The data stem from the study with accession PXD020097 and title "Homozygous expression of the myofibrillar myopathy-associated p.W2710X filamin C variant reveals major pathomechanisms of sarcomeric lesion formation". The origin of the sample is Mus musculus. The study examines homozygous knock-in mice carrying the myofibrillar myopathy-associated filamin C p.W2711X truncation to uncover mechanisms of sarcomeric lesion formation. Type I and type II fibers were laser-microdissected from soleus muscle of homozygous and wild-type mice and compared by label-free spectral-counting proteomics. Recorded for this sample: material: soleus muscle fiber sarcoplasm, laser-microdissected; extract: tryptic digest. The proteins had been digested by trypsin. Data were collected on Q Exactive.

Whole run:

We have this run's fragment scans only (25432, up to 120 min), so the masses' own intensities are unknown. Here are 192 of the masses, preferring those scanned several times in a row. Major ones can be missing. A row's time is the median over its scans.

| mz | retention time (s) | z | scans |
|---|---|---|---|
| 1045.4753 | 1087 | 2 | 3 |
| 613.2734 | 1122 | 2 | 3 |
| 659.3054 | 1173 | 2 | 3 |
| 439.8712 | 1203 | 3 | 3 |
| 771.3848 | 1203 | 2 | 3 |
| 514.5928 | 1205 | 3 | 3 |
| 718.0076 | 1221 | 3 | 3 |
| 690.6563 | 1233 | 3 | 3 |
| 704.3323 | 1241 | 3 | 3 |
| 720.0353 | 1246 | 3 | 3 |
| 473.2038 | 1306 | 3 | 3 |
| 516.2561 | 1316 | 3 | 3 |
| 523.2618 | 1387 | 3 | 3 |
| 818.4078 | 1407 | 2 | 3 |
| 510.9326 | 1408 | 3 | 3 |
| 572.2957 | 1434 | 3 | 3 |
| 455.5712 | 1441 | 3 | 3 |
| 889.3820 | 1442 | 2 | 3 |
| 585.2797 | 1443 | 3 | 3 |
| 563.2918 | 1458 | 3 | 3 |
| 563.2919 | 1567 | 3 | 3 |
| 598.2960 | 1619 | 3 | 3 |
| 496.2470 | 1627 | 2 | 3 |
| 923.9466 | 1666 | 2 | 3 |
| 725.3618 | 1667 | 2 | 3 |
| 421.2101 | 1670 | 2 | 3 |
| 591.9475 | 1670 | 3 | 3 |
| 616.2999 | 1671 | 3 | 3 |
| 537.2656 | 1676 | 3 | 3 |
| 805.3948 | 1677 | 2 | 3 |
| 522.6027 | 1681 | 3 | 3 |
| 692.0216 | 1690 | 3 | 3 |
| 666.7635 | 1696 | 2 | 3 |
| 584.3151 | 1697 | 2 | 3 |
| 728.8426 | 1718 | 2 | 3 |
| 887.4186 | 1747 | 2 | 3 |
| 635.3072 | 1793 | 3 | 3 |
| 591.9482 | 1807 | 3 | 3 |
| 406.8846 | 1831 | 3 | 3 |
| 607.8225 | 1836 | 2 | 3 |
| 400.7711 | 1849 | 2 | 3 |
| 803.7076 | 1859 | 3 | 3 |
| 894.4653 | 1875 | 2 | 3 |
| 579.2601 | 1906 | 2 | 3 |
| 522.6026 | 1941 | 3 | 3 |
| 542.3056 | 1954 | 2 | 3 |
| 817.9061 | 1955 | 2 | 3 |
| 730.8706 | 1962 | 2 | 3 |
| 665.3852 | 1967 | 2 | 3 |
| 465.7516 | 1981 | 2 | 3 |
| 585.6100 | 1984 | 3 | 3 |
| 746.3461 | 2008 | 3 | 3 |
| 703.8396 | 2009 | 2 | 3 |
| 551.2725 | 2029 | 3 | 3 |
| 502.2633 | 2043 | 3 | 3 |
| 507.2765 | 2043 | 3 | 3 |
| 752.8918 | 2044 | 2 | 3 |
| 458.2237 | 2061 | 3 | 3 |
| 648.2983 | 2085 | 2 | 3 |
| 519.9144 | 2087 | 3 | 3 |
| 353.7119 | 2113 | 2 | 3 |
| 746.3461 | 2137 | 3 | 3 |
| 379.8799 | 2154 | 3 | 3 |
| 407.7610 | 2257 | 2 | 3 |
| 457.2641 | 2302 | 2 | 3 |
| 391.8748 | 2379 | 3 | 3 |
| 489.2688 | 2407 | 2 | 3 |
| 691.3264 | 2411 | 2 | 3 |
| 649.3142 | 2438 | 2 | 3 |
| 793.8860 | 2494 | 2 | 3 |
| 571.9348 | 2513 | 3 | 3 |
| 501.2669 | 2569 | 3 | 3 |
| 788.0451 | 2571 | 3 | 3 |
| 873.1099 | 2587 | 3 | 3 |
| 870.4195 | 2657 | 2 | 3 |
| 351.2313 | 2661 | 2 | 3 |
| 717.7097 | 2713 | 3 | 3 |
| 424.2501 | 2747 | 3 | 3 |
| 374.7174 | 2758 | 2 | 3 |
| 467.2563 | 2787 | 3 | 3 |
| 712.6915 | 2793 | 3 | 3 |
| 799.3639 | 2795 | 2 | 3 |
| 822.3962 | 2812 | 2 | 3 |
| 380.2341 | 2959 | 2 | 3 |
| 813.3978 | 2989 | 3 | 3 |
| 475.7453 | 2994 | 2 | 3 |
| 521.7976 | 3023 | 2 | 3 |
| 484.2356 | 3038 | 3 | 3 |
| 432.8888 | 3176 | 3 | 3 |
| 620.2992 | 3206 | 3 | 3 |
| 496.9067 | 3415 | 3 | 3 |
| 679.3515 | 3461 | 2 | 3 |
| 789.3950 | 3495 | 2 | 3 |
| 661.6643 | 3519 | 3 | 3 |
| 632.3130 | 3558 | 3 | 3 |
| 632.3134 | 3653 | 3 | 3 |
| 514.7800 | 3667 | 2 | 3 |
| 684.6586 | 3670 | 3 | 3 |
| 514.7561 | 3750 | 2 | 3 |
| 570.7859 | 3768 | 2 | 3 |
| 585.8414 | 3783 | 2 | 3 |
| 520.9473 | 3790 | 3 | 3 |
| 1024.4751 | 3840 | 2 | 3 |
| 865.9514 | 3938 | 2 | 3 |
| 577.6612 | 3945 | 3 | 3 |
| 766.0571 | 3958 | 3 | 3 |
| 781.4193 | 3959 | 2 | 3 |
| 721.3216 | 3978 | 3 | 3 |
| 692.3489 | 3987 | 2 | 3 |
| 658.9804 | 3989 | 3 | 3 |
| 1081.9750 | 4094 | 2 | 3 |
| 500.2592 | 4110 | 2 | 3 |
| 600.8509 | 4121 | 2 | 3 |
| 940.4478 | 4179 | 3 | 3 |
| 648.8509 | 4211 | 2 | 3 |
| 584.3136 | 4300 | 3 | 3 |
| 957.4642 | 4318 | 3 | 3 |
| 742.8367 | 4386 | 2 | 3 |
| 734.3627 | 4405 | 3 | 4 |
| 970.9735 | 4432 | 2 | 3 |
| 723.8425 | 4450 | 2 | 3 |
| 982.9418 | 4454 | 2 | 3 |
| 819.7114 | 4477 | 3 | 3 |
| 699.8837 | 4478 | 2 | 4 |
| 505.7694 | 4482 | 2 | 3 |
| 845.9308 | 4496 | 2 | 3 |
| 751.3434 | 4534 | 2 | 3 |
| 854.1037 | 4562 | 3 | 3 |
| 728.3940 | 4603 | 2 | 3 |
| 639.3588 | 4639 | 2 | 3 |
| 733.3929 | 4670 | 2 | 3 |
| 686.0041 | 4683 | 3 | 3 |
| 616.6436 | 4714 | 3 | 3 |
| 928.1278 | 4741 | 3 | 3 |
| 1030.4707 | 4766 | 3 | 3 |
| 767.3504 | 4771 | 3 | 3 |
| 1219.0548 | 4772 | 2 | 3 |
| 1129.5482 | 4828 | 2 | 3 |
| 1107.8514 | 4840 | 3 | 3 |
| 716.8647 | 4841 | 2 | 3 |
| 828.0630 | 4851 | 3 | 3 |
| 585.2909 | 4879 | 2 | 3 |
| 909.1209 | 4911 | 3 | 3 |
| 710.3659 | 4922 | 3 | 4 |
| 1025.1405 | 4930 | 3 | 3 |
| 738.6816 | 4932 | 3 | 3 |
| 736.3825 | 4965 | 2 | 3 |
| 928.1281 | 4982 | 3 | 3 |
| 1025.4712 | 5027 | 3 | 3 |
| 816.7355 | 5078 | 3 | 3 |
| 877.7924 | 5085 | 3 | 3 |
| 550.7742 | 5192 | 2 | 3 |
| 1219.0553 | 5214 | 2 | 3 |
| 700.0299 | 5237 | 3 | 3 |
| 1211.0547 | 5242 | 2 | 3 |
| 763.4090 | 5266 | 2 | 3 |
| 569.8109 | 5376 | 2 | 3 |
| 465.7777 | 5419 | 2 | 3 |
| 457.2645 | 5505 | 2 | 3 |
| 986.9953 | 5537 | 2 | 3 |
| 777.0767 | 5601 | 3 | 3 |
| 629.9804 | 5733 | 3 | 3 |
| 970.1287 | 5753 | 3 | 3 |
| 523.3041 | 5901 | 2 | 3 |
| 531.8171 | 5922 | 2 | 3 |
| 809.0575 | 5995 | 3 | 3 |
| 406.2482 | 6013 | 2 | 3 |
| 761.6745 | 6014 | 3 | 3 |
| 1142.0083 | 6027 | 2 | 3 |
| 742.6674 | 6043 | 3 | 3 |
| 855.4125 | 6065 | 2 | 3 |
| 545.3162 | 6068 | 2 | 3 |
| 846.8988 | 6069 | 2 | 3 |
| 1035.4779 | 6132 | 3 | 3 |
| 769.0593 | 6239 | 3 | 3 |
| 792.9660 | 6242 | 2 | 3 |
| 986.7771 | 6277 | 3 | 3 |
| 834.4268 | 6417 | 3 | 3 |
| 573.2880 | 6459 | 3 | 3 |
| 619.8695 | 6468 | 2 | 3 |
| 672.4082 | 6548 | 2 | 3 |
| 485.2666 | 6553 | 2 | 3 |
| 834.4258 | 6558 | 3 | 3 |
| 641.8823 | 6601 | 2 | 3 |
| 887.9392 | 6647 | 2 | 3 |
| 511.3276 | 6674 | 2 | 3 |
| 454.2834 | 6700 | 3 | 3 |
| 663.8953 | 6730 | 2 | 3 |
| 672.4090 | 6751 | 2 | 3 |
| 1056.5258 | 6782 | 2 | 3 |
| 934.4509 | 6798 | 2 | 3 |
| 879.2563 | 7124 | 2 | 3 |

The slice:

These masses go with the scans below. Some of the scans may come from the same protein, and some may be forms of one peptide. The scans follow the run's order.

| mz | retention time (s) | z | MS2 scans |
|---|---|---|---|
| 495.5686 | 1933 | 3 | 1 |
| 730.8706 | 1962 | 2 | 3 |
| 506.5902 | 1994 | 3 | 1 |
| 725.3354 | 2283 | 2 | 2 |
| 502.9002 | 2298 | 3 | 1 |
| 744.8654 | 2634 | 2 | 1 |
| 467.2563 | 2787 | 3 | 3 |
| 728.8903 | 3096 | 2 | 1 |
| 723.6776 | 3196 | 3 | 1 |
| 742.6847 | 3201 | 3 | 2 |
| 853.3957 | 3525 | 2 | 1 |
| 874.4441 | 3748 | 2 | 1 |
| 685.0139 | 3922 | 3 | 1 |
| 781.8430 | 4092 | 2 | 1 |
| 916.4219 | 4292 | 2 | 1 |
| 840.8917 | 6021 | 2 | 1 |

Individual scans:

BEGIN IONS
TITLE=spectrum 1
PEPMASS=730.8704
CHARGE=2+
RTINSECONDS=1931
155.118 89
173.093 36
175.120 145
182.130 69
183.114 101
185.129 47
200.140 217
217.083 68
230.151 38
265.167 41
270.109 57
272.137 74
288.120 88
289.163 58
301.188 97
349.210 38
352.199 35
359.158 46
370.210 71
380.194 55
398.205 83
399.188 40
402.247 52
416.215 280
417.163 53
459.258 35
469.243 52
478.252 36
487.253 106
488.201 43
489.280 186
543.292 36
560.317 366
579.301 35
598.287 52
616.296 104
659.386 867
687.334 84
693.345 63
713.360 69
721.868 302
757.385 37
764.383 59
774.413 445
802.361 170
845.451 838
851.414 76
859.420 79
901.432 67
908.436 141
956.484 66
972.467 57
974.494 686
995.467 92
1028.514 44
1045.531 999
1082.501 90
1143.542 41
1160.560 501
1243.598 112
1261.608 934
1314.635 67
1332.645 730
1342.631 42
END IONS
Ions assigned: 173.09 internal AT, 175.12 y1, 182.13 b2-H2O, 183.11 b2-NH3, 200.14 b2, 217.08 internal TD, 270.11 internal ATD-H2O, 272.14 y2-NH3, 288.12 internal ATD, 289.16 y2, 301.19 b3, 359.16 internal ATDA, 398.21 b4-H2O, 399.19 b4-NH3, 402.25 y3, 416.22 b4, 417.16 internal TDAE, 459.26 a5, 469.24 b5-H2O, 487.25 b5, 489.28 y4, 543.29 y5-NH3, 560.32 y5, 598.29 b6-H2O, 616.30 b6, 659.39 y6, 687.33 b7, 721.87 parent-H2O++, 757.39 y7-NH3, 774.41 y7, 802.36 b8, 845.45 y8, 901.43 b9, 956.48 y9-H2O, 972.47 b10, 974.49 y9, 1028.51 y10-NH3, 1045.53 y10, 1143.54 y11-NH3, 1160.56 y11, 1243.60 y12-H2O, 1261.61 y12, 1314.64 y13-H2O, 1332.65 y13
First choice: KATDAEADVASLNR
ID confidence: almost certain
Alternative assignments: none
Protein: Tropomyosin alpha-1 chain (Tpm1, P58771) (or a close relative)

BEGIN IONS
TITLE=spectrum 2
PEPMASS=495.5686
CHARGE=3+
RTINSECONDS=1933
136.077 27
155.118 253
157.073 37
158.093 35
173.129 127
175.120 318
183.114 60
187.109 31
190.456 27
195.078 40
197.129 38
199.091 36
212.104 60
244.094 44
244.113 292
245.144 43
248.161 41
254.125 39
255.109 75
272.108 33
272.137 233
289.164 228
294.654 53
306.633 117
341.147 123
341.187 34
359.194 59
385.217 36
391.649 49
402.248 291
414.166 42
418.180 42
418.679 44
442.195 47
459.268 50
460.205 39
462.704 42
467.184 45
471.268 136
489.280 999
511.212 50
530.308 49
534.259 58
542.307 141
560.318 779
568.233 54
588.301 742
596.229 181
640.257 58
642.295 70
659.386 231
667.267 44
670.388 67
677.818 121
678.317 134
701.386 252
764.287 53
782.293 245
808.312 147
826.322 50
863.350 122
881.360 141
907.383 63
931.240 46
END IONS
Relative to scan 1, this peptide measures about 23.96 Da heavier. Recurring here: that scan's y1, y2, y3, y4, y5 and y6. Moved by the same mass: scan 1's b5 to 511.21, b6 to 640.26, b8 to 826.32.
Ions assigned: 158.09 y1-NH3, 175.12 y1, 183.11 b2-NH3, 245.14 y4++, 272.14 y2-NH3, 289.16 y2, 385.22 y3-NH3, 402.25 y3, 471.27 y4-H2O, 489.28 y4, 511.21 b5, 542.31 y5-H2O, 560.32 y5, 640.26 b6, 659.39 y6, 808.31 b8-H2O, 826.32 b8, 907.38 b9-H2O
First choice: KATDAEADVASLNR, carrying an aluminium ion in place of three protons (+23.958 Da) at an undetermined site
ID confidence: highly likely
Alternative assignments: none
Protein: Tropomyosin alpha-1 chain (Tpm1, P58771) (or a close relative)

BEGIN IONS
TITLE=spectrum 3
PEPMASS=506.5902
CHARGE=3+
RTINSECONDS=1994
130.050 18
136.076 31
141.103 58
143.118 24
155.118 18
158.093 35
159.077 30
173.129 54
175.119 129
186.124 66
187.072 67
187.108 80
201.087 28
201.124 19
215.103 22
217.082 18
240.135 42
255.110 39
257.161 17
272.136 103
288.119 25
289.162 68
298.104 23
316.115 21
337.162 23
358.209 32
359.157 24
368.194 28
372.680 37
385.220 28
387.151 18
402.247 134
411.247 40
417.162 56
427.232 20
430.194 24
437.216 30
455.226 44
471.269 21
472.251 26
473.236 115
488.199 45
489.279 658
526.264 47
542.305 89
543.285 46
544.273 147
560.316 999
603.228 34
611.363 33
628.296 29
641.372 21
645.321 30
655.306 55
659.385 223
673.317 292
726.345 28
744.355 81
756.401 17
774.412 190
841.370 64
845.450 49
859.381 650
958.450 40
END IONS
Relative to scan 1, the neutral mass is about 57.02 Da heavier. Shared peaks include that scan's y1, y2, y3, y4, y5, y6, y7 and y8. Moved by the same mass: scan 1's b2 to 257.16, b3 to 358.21, b4 to 473.24, b5 to 544.27, b6 to 673.32.
Ions assigned: 158.09 y1-NH3, 159.08 internal AS, 173.13 internal SL-CO, 175.12 y1, 186.12 b1, 187.07 internal DA, 187.11 internal DV-CO, 201.09 internal AE, 201.12 internal SL, 215.10 internal DV, 217.08 internal TD, 240.14 b2-NH3, 257.16 b2, 272.14 y2-NH3, 288.12 internal ATD, 289.16 y2, 298.10 internal DAE-H2O, 316.12 internal DAE, 337.16 b6++, 358.21 b3, 359.16 internal ATDA, 372.68 b7++, 385.22 y3-NH3, 387.15 internal DAEA, 402.25 y3, 417.16 internal TDAE, 430.19 b8++, 455.23 b4-H2O, 471.27 y4-H2O, 472.25 y4-NH3, 473.24 b4, 489.28 y4, 526.26 b5-H2O, 542.31 y5-H2O, 543.29 y5-NH3, 544.27 b5, 560.32 y5, 641.37 y6-H2O, 645.32 a6, 655.31 b6-H2O, 659.39 y6, 673.32 b6, 726.35 b7-H2O, 744.36 b7, 756.40 y7-H2O, 774.41 y7, 841.37 b8-H2O, 845.45 y8, 859.38 b8, 958.45 b9
First choice: (cam)-KATDAEADVASLNR
ID confidence: highly likely
Alternative assignments: none
Protein: Tropomyosin alpha-1 chain (Tpm1, P58771) (or a close relative)

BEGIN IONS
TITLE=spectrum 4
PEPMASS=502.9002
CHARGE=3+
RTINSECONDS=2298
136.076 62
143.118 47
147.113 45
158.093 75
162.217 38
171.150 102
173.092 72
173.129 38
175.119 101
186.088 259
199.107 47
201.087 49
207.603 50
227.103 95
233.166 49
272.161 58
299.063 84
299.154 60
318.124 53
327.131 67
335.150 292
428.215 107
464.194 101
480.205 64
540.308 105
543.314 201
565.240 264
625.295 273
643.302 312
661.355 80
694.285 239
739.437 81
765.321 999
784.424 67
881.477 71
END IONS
Ions assigned: 158.09 a2, 173.09 internal AE-CO, 175.12 y1, 186.09 b2, 201.09 internal AE, 272.16 internal TVA, 318.12 y2-NH3, 335.15 y2, 428.22 b4, 464.19 y3, 565.24 y4, 625.30 b6-H2O, 643.30 b6, 694.29 y5, 765.32 y6
First choice: (cam)-AGLENTVAETEC(cam)R
ID confidence: more likely than not
Alternative assignments: none

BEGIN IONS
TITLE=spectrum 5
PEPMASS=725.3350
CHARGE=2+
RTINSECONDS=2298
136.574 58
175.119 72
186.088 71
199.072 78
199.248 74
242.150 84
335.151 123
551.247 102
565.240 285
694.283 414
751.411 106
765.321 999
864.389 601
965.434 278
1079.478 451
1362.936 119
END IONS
Ions assigned: 175.12 y1, 242.15 b3, 335.15 y2, 565.24 y4, 694.28 y5, 765.32 y6, 864.39 y7, 965.43 y8, 1079.48 y9
First choice: AGLENTVAETEC(cam)R
ID confidence: almost certain
Alternative assignments: none

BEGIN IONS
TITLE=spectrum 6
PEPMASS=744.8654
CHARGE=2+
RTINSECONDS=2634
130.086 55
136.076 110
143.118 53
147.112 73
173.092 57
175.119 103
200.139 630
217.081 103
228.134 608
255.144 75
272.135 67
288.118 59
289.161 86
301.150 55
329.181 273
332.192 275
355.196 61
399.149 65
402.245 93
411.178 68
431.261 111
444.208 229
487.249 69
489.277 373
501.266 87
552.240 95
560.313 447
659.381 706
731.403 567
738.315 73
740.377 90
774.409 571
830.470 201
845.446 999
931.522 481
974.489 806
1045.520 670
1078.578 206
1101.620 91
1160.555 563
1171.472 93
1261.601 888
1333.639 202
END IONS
Relative to scan 1, the neutral mass is about 27.99 Da heavier. Recurring here: scan 1's y5, y6, y7, y8, y9, y10, y11 and y12. Moved by the same mass: that scan's b2 to 228.13, b3 to 329.18, b4 to 444.21.
Ions assigned: 173.09 internal AT, 175.12 y1, 200.14 a2, 217.08 internal TD, 228.13 b2, 272.14 y2-NH3, 288.12 internal ATD, 289.16 y2, 329.18 b3, 402.25 y3, 444.21 b4, 489.28 y4, 560.31 y5, 659.38 y6, 774.41 y7, 845.45 y8, 974.49 y9, 1045.52 y10, 1160.56 y11, 1261.60 y12
First choice: K(fo)ATDAEADVASLNR
ID confidence: highly likely
Alternative assignments: (fo)-KATDAEADVASLNR (less likely)
Too few site-determining ions to place the modification firmly.
Protein: Tropomyosin alpha-1 chain (Tpm1, P58771) (or a close relative)

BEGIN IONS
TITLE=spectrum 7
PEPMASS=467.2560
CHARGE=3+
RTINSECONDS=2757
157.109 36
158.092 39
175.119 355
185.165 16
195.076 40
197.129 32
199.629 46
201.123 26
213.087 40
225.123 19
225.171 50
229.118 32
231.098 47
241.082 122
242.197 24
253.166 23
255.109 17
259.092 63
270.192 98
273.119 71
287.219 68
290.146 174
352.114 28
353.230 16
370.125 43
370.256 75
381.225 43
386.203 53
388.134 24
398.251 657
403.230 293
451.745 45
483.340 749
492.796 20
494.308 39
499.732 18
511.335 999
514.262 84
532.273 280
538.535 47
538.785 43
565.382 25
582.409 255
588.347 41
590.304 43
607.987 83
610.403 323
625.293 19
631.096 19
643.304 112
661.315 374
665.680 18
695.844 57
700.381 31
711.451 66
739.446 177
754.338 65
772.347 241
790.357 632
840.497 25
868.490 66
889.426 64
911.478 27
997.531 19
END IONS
Ions assigned: 157.11 y1-H2O, 158.09 y1-NH3, 175.12 y1, 199.63 b3++, 201.12 internal VE-CO, 229.12 internal VE, 231.10 internal EE-CO, 241.08 internal EE-H2O, 242.20 a2, 253.17 b2-NH3, 259.09 internal EE, 270.19 b2, 273.12 y2-NH3, 290.15 y2, 370.13 internal EEE-H2O, 370.26 a3, 381.23 b3-NH3, 386.20 y3-NH3, 388.13 internal EEE, 398.25 b3, 403.23 y3, 483.34 a4, 494.31 b4-NH3, 511.34 b4, 514.26 y4-H2O, 532.27 y4, 582.41 a5, 610.40 b5, 643.30 y5-H2O, 661.32 y5, 700.38 parent++, 711.45 a6, 739.45 b6, 772.35 y6-H2O, 790.36 y6, 840.50 a7, 868.49 b7, 889.43 y7, 997.53 b8
First choice: RIQLVEEELDR
ID confidence: almost certain
Alternative assignments: none
Protein: Tropomyosin alpha-1 chain (Tpm1, P58771) (or a close relative)

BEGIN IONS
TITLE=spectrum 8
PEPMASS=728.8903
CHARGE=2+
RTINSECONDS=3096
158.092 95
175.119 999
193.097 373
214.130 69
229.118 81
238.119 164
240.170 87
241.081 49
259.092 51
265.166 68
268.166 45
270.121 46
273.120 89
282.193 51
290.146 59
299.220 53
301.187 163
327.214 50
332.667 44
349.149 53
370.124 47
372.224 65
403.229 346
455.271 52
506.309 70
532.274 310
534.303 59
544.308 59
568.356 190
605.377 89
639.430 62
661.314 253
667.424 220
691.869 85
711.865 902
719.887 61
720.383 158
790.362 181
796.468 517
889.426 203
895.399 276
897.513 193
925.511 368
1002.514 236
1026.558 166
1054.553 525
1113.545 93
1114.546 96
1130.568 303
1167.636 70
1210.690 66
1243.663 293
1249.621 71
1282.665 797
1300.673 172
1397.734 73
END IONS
Compared with scan 7, the neutral mass is about 57.02 Da heavier. Shared peaks include that scan's y1, y2, y3, y4, y5, y6 and y7. Moved by the same mass: that scan's b2 to 327.21, b3 to 455.27, b4 to 568.36, b5 to 667.42, b6 to 796.47.
Ions assigned: 158.09 y1-NH3, 175.12 y1, 214.13 b1, 229.12 internal VE, 241.08 internal EE-H2O, 259.09 internal EE, 273.12 y2-NH3, 290.15 y2, 299.22 a2, 327.21 b2, 403.23 y3, 455.27 b3, 532.27 y4, 568.36 b4, 639.43 a5, 661.31 y5, 667.42 b5, 719.89 parent-H2O++, 720.38 parent-NH3++, 790.36 y6, 796.47 b6, 889.43 y7, 897.51 a7, 925.51 b7, 1002.51 y8, 1026.56 a8, 1054.55 b8, 1113.55 y9-NH3, 1114.55 y9-NH3 isotope, 1130.57 y9, 1167.64 b9, 1243.66 y10, 1282.67 b10
First choice: (cam)-RIQLVEEELDR
ID confidence: highly likely
Alternative assignments: none
Protein: Tropomyosin alpha-1 chain (Tpm1, P58771) (or a close relative)

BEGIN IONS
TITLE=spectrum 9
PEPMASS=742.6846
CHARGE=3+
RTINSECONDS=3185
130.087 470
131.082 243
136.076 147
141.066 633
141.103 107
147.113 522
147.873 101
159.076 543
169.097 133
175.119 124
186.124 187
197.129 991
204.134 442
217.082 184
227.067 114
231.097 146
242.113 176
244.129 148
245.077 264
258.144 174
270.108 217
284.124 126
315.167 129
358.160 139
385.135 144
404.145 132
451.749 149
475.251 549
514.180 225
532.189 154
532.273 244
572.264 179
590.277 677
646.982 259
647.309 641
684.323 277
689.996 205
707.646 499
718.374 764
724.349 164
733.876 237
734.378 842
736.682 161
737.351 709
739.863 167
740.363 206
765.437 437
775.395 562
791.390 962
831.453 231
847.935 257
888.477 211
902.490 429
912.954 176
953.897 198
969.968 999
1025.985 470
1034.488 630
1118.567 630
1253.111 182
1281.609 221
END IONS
Ions assigned: 130.09 y1-NH3, 131.08 a2, 136.08 Y immonium, 141.07 b2-H2O, 147.11 y1, 159.08 b2, 217.08 internal SE, 227.07 internal ED-H2O, 231.10 internal TE, 244.13 internal KD, 245.08 internal ED, 258.14 y2-H2O, 270.11 b3-H2O, 315.17 internal KDA, 358.16 internal DEL, 385.14 b4-H2O, 451.75 y8++, 475.25 y4, 514.18 b5-H2O, 532.19 b5, 572.26 y5-H2O, 590.28 y5, 646.98 y16+++, 690.00 y17+++, 718.37 y6, 733.88 y12++, 736.68 parent-H2O+++, 791.39 y13++, 831.45 y7, 847.94 y14++, 902.49 y8, 969.97 y16++, 1025.99 y17-NH3++, 1034.49 y17++, 1118.57 y10
First choice: GTEDELDK(cam)YSEALKDAQEK
ID confidence: more likely than not
Alternative assignments: GTEDELD(cam)KYSEALKDAQEK (less likely)
Too few site-determining ions to place the modification firmly.
Protein: Tropomyosin alpha-1 chain (Tpm1, P58771) (or a close relative), if the peptide is right

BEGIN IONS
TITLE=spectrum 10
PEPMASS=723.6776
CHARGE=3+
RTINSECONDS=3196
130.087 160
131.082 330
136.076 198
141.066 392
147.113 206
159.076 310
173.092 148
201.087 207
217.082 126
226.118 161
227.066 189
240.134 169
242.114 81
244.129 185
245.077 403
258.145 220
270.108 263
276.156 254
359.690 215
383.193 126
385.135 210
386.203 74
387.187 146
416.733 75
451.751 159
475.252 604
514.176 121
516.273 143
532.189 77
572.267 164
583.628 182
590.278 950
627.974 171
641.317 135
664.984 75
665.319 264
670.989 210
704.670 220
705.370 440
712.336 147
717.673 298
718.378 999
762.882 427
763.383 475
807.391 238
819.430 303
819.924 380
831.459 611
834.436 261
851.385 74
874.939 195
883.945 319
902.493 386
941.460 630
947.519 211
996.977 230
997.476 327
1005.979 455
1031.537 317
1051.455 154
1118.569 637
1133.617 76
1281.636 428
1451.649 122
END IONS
Ions assigned: 130.09 y1-NH3, 131.08 a2, 136.08 Y immonium, 141.07 b2-H2O, 147.11 y1, 159.08 b2, 173.09 internal EA-CO, 201.09 internal EA, 217.08 internal SE, 227.07 internal ED-H2O, 244.13 internal DK, 245.08 internal ED, 258.15 y2-H2O, 270.11 b3-H2O, 276.16 y2, 359.69 y6++, 385.14 b4-H2O, 386.20 y3-H2O, 387.19 y3-NH3, 451.75 y8++, 475.25 y4, 514.18 b5-H2O, 516.27 y9++, 532.19 b5, 572.27 y5-H2O, 590.28 y5, 627.97 y16+++, 641.32 y11++, 670.99 y17+++, 704.67 y18+++, 705.37 y12++, 717.67 parent-H2O+++, 718.38 y6, 762.88 y13++, 763.38 y13++ isotope, 819.43 y14++, 819.92 y14++ isotope, 831.46 y7, 874.94 y15-H2O++, 883.95 y15++, 902.49 y8, 941.46 y16++, 996.98 y17-H2O++, 997.48 y17-H2O++ isotope, 1005.98 y17++, 1031.54 y9, 1051.46 b9, 1118.57 y10, 1281.64 y11, 1451.65 b13
First choice: GTEDELDKYSEALKDAQEK
ID confidence: almost certain
Alternative assignments: none
Protein: Tropomyosin alpha-1 chain (Tpm1, P58771) (or a close relative)

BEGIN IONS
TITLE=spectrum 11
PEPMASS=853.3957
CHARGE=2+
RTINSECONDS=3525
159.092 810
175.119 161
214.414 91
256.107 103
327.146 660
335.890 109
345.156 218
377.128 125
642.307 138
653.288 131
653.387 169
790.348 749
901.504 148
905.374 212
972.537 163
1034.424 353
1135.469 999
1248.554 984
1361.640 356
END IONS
Ions assigned: 159.09 W immonium, 175.12 y1, 327.15 b3-H2O, 345.16 b3, 653.29 y5, 790.35 y6, 905.37 y7, 1034.42 y8, 1135.47 y9, 1248.55 y10, 1361.64 y11
First choice: ASWILTEDHSFEDR
ID confidence: almost certain
Alternative assignments: none
Protein: Ryanodine receptor 1 (Ryr1, E9PZQ0)

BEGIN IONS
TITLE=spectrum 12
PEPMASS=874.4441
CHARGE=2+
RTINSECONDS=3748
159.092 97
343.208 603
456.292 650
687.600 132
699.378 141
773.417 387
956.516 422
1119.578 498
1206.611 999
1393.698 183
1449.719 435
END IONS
Ions assigned: 159.09 W immonium, 343.21 y3, 456.29 y4, 699.38 y6, 956.52 y9, 1119.58 y10, 1206.61 y11, 1449.72 y13
First choice: VAQGWSYSAVQDIPAR
ID confidence: highly likely
Alternative assignments: none
Protein: Ryanodine receptor 1 (Ryr1, E9PZQ0)

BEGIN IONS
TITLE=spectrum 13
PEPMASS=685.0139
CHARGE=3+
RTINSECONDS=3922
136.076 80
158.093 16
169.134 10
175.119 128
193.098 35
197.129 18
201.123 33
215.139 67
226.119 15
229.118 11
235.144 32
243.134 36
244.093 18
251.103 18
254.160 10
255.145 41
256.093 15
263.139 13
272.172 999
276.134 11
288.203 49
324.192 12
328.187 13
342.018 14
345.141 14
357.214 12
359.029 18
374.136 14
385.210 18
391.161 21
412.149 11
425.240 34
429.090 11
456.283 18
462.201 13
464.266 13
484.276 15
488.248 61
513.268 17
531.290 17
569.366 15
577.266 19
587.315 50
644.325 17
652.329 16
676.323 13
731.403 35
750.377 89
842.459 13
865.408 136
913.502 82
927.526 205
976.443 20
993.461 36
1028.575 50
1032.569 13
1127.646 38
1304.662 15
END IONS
Ions assigned: 136.08 Y immonium, 158.09 y1-NH3, 175.12 y1, 201.12 internal VT, 229.12 internal DI, 235.14 internal YV-CO, 244.09 internal QD, 254.16 y2-H2O, 255.15 y2-NH3, 263.14 internal YV, 272.17 y2, 276.13 internal FQ, 328.19 internal DIV, 345.14 internal GSEA, 357.21 b3, 385.21 internal DIVG, 391.16 internal FQD, 456.28 internal KDIV, 462.20 internal AFQD, 488.25 y4, 569.37 b5, 587.32 y5, 652.33 b12++, 750.38 y6, 842.46 b8, 865.41 y7, 913.50 b9, 976.44 y8-NH3, 993.46 y8
First choice: LKDIVGSEAFQDYVTDPR
ID confidence: almost certain
Alternative assignments: none
Protein: Ryanodine receptor 1 (Ryr1, E9PZQ0)
Another precursor seems to contribute: EIVTPVTVQDLR, charge 2, m/z 685.39; its peaks: 243.13 b2, 288.20 y2, 531.29 y4, 731.40 y6, 927.53 y8, 1028.58 y9, 1127.65 y10

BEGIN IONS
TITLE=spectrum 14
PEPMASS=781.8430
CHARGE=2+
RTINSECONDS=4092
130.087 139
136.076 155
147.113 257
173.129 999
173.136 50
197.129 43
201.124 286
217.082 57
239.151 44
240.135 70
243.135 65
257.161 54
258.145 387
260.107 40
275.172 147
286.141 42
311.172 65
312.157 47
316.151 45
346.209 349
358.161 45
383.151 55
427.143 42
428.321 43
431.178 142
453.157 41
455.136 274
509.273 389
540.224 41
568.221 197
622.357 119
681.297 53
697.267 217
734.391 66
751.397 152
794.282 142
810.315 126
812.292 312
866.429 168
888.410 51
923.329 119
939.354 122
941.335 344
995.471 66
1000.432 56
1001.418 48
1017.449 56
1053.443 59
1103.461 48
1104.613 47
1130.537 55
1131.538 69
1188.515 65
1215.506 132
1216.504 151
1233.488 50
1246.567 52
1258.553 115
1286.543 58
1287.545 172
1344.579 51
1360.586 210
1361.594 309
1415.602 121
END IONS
Ions assigned: 130.09 y1-NH3, 136.08 Y immonium, 147.11 y1, 173.13 a2, 201.12 b2, 243.14 internal LE, 257.16 y2-H2O, 258.15 y2-NH3, 275.17 y2, 316.15 b3, 346.21 y3, 358.16 internal LED, 427.14 a4, 455.14 b4, 509.27 y4, 540.22 a5, 568.22 b5, 622.36 y5, 697.27 b6, 751.40 y6, 794.28 b7-H2O, 812.29 b7, 866.43 y7, 923.33 b8-H2O, 941.34 b8, 995.47 y8
First choice: SIDDLEDELYAQK, carrying an aluminium ion in place of three protons (+23.958 Da) at an undetermined site
ID confidence: highly likely
Alternative assignments: none
Protein: Tropomyosin alpha-1 chain (Tpm1, P58771)

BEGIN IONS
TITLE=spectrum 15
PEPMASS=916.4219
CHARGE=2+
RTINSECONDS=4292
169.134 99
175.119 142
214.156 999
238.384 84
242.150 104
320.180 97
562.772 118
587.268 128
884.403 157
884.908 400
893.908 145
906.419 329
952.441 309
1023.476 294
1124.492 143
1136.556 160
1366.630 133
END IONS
Ions assigned: 214.16 a2, 242.15 b2, 320.18 y3, 587.27 b5, 952.44 b8, 1023.48 b9, 1136.56 b10
First choice: (cam)-AISEELDHALNDM(ox)TSI
ID confidence: less likely
Alternative assignments: none
Protein: Tropomyosin alpha-1 chain (Tpm1, P58771), if the peptide is right

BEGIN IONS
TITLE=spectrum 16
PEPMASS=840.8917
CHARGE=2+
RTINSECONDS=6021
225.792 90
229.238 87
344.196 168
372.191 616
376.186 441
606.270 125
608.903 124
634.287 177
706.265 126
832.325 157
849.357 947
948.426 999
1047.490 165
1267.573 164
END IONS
Ions assigned: 344.20 a3, 372.19 b3, 376.19 internal IFD, 606.27 y6, 634.29 b5, 832.33 y8-NH3, 849.36 y8, 948.43 y9, 1047.49 y10
First choice: (pyro)-QFIFDVVNEGGESEK
ID confidence: highly likely
Alternative assignments: none
Protein: Ryanodine receptor 1 (Ryr1, E9PZQ0)

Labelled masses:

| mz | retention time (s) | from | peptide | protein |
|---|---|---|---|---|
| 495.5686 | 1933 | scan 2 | KATDAEADVASLNR + an aluminium ion in place of three protons (+23.958 Da) (site open) | Tpm1 (or a close relative) |
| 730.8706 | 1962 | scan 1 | KATDAEADVASLNR | Tpm1 (or a close relative) |
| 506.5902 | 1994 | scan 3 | (cam)-KATDAEADVASLNR | Tpm1 (or a close relative) |
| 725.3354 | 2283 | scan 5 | AGLENTVAETEC(cam)R | - |
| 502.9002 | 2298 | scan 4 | (cam)-AGLENTVAETEC(cam)R (uncertain) | - |
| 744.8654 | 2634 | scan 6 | K(fo)ATDAEADVASLNR (site uncertain) | Tpm1 (or a close relative) |
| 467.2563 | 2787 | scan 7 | RIQLVEEELDR | Tpm1 (or a close relative) |
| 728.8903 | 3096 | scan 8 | (cam)-RIQLVEEELDR | Tpm1 (or a close relative) |
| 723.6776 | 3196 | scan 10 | GTEDELDKYSEALKDAQEK | Tpm1 (or a close relative) |
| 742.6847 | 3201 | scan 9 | GTEDELDK(cam)YSEALKDAQEK (uncertain) | Tpm1 (or a close relative), if the peptide is right |
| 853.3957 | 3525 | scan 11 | ASWILTEDHSFEDR | Ryr1 |
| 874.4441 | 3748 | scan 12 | VAQGWSYSAVQDIPAR | Ryr1 |
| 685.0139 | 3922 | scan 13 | LKDIVGSEAFQDYVTDPR | Ryr1 |
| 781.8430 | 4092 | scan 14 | SIDDLEDELYAQK with an aluminium ion in place of three protons (+23.958 Da) (unlocalised) | Tpm1 |
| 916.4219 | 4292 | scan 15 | (cam)-AISEELDHALNDM(ox)TSI (only a guess) | Tpm1, if the peptide is right |
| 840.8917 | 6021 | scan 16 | (pyro)-QFIFDVVNEGGESEK | Ryr1 |

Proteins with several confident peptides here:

- Scans 1, 2, 3, 6, 7, 8, 10 and 14: 4 peptides of Tropomyosin alpha-1 chain (Tpm1, P58771). These scans cover residues 52-70, 77-101 and 252-264 of its 284 residues. 3 of the peptides could also come from a close relative. Scans 9 and 15 may belong here too.
- Scans 11, 12, 13 and 16: 4 peptides of Ryanodine receptor 1 (Ryr1, E9PZQ0). These scans cover residues 1002-1017, 3660-3673, 4071-4088 and 4219-4233 of its 5035 residues.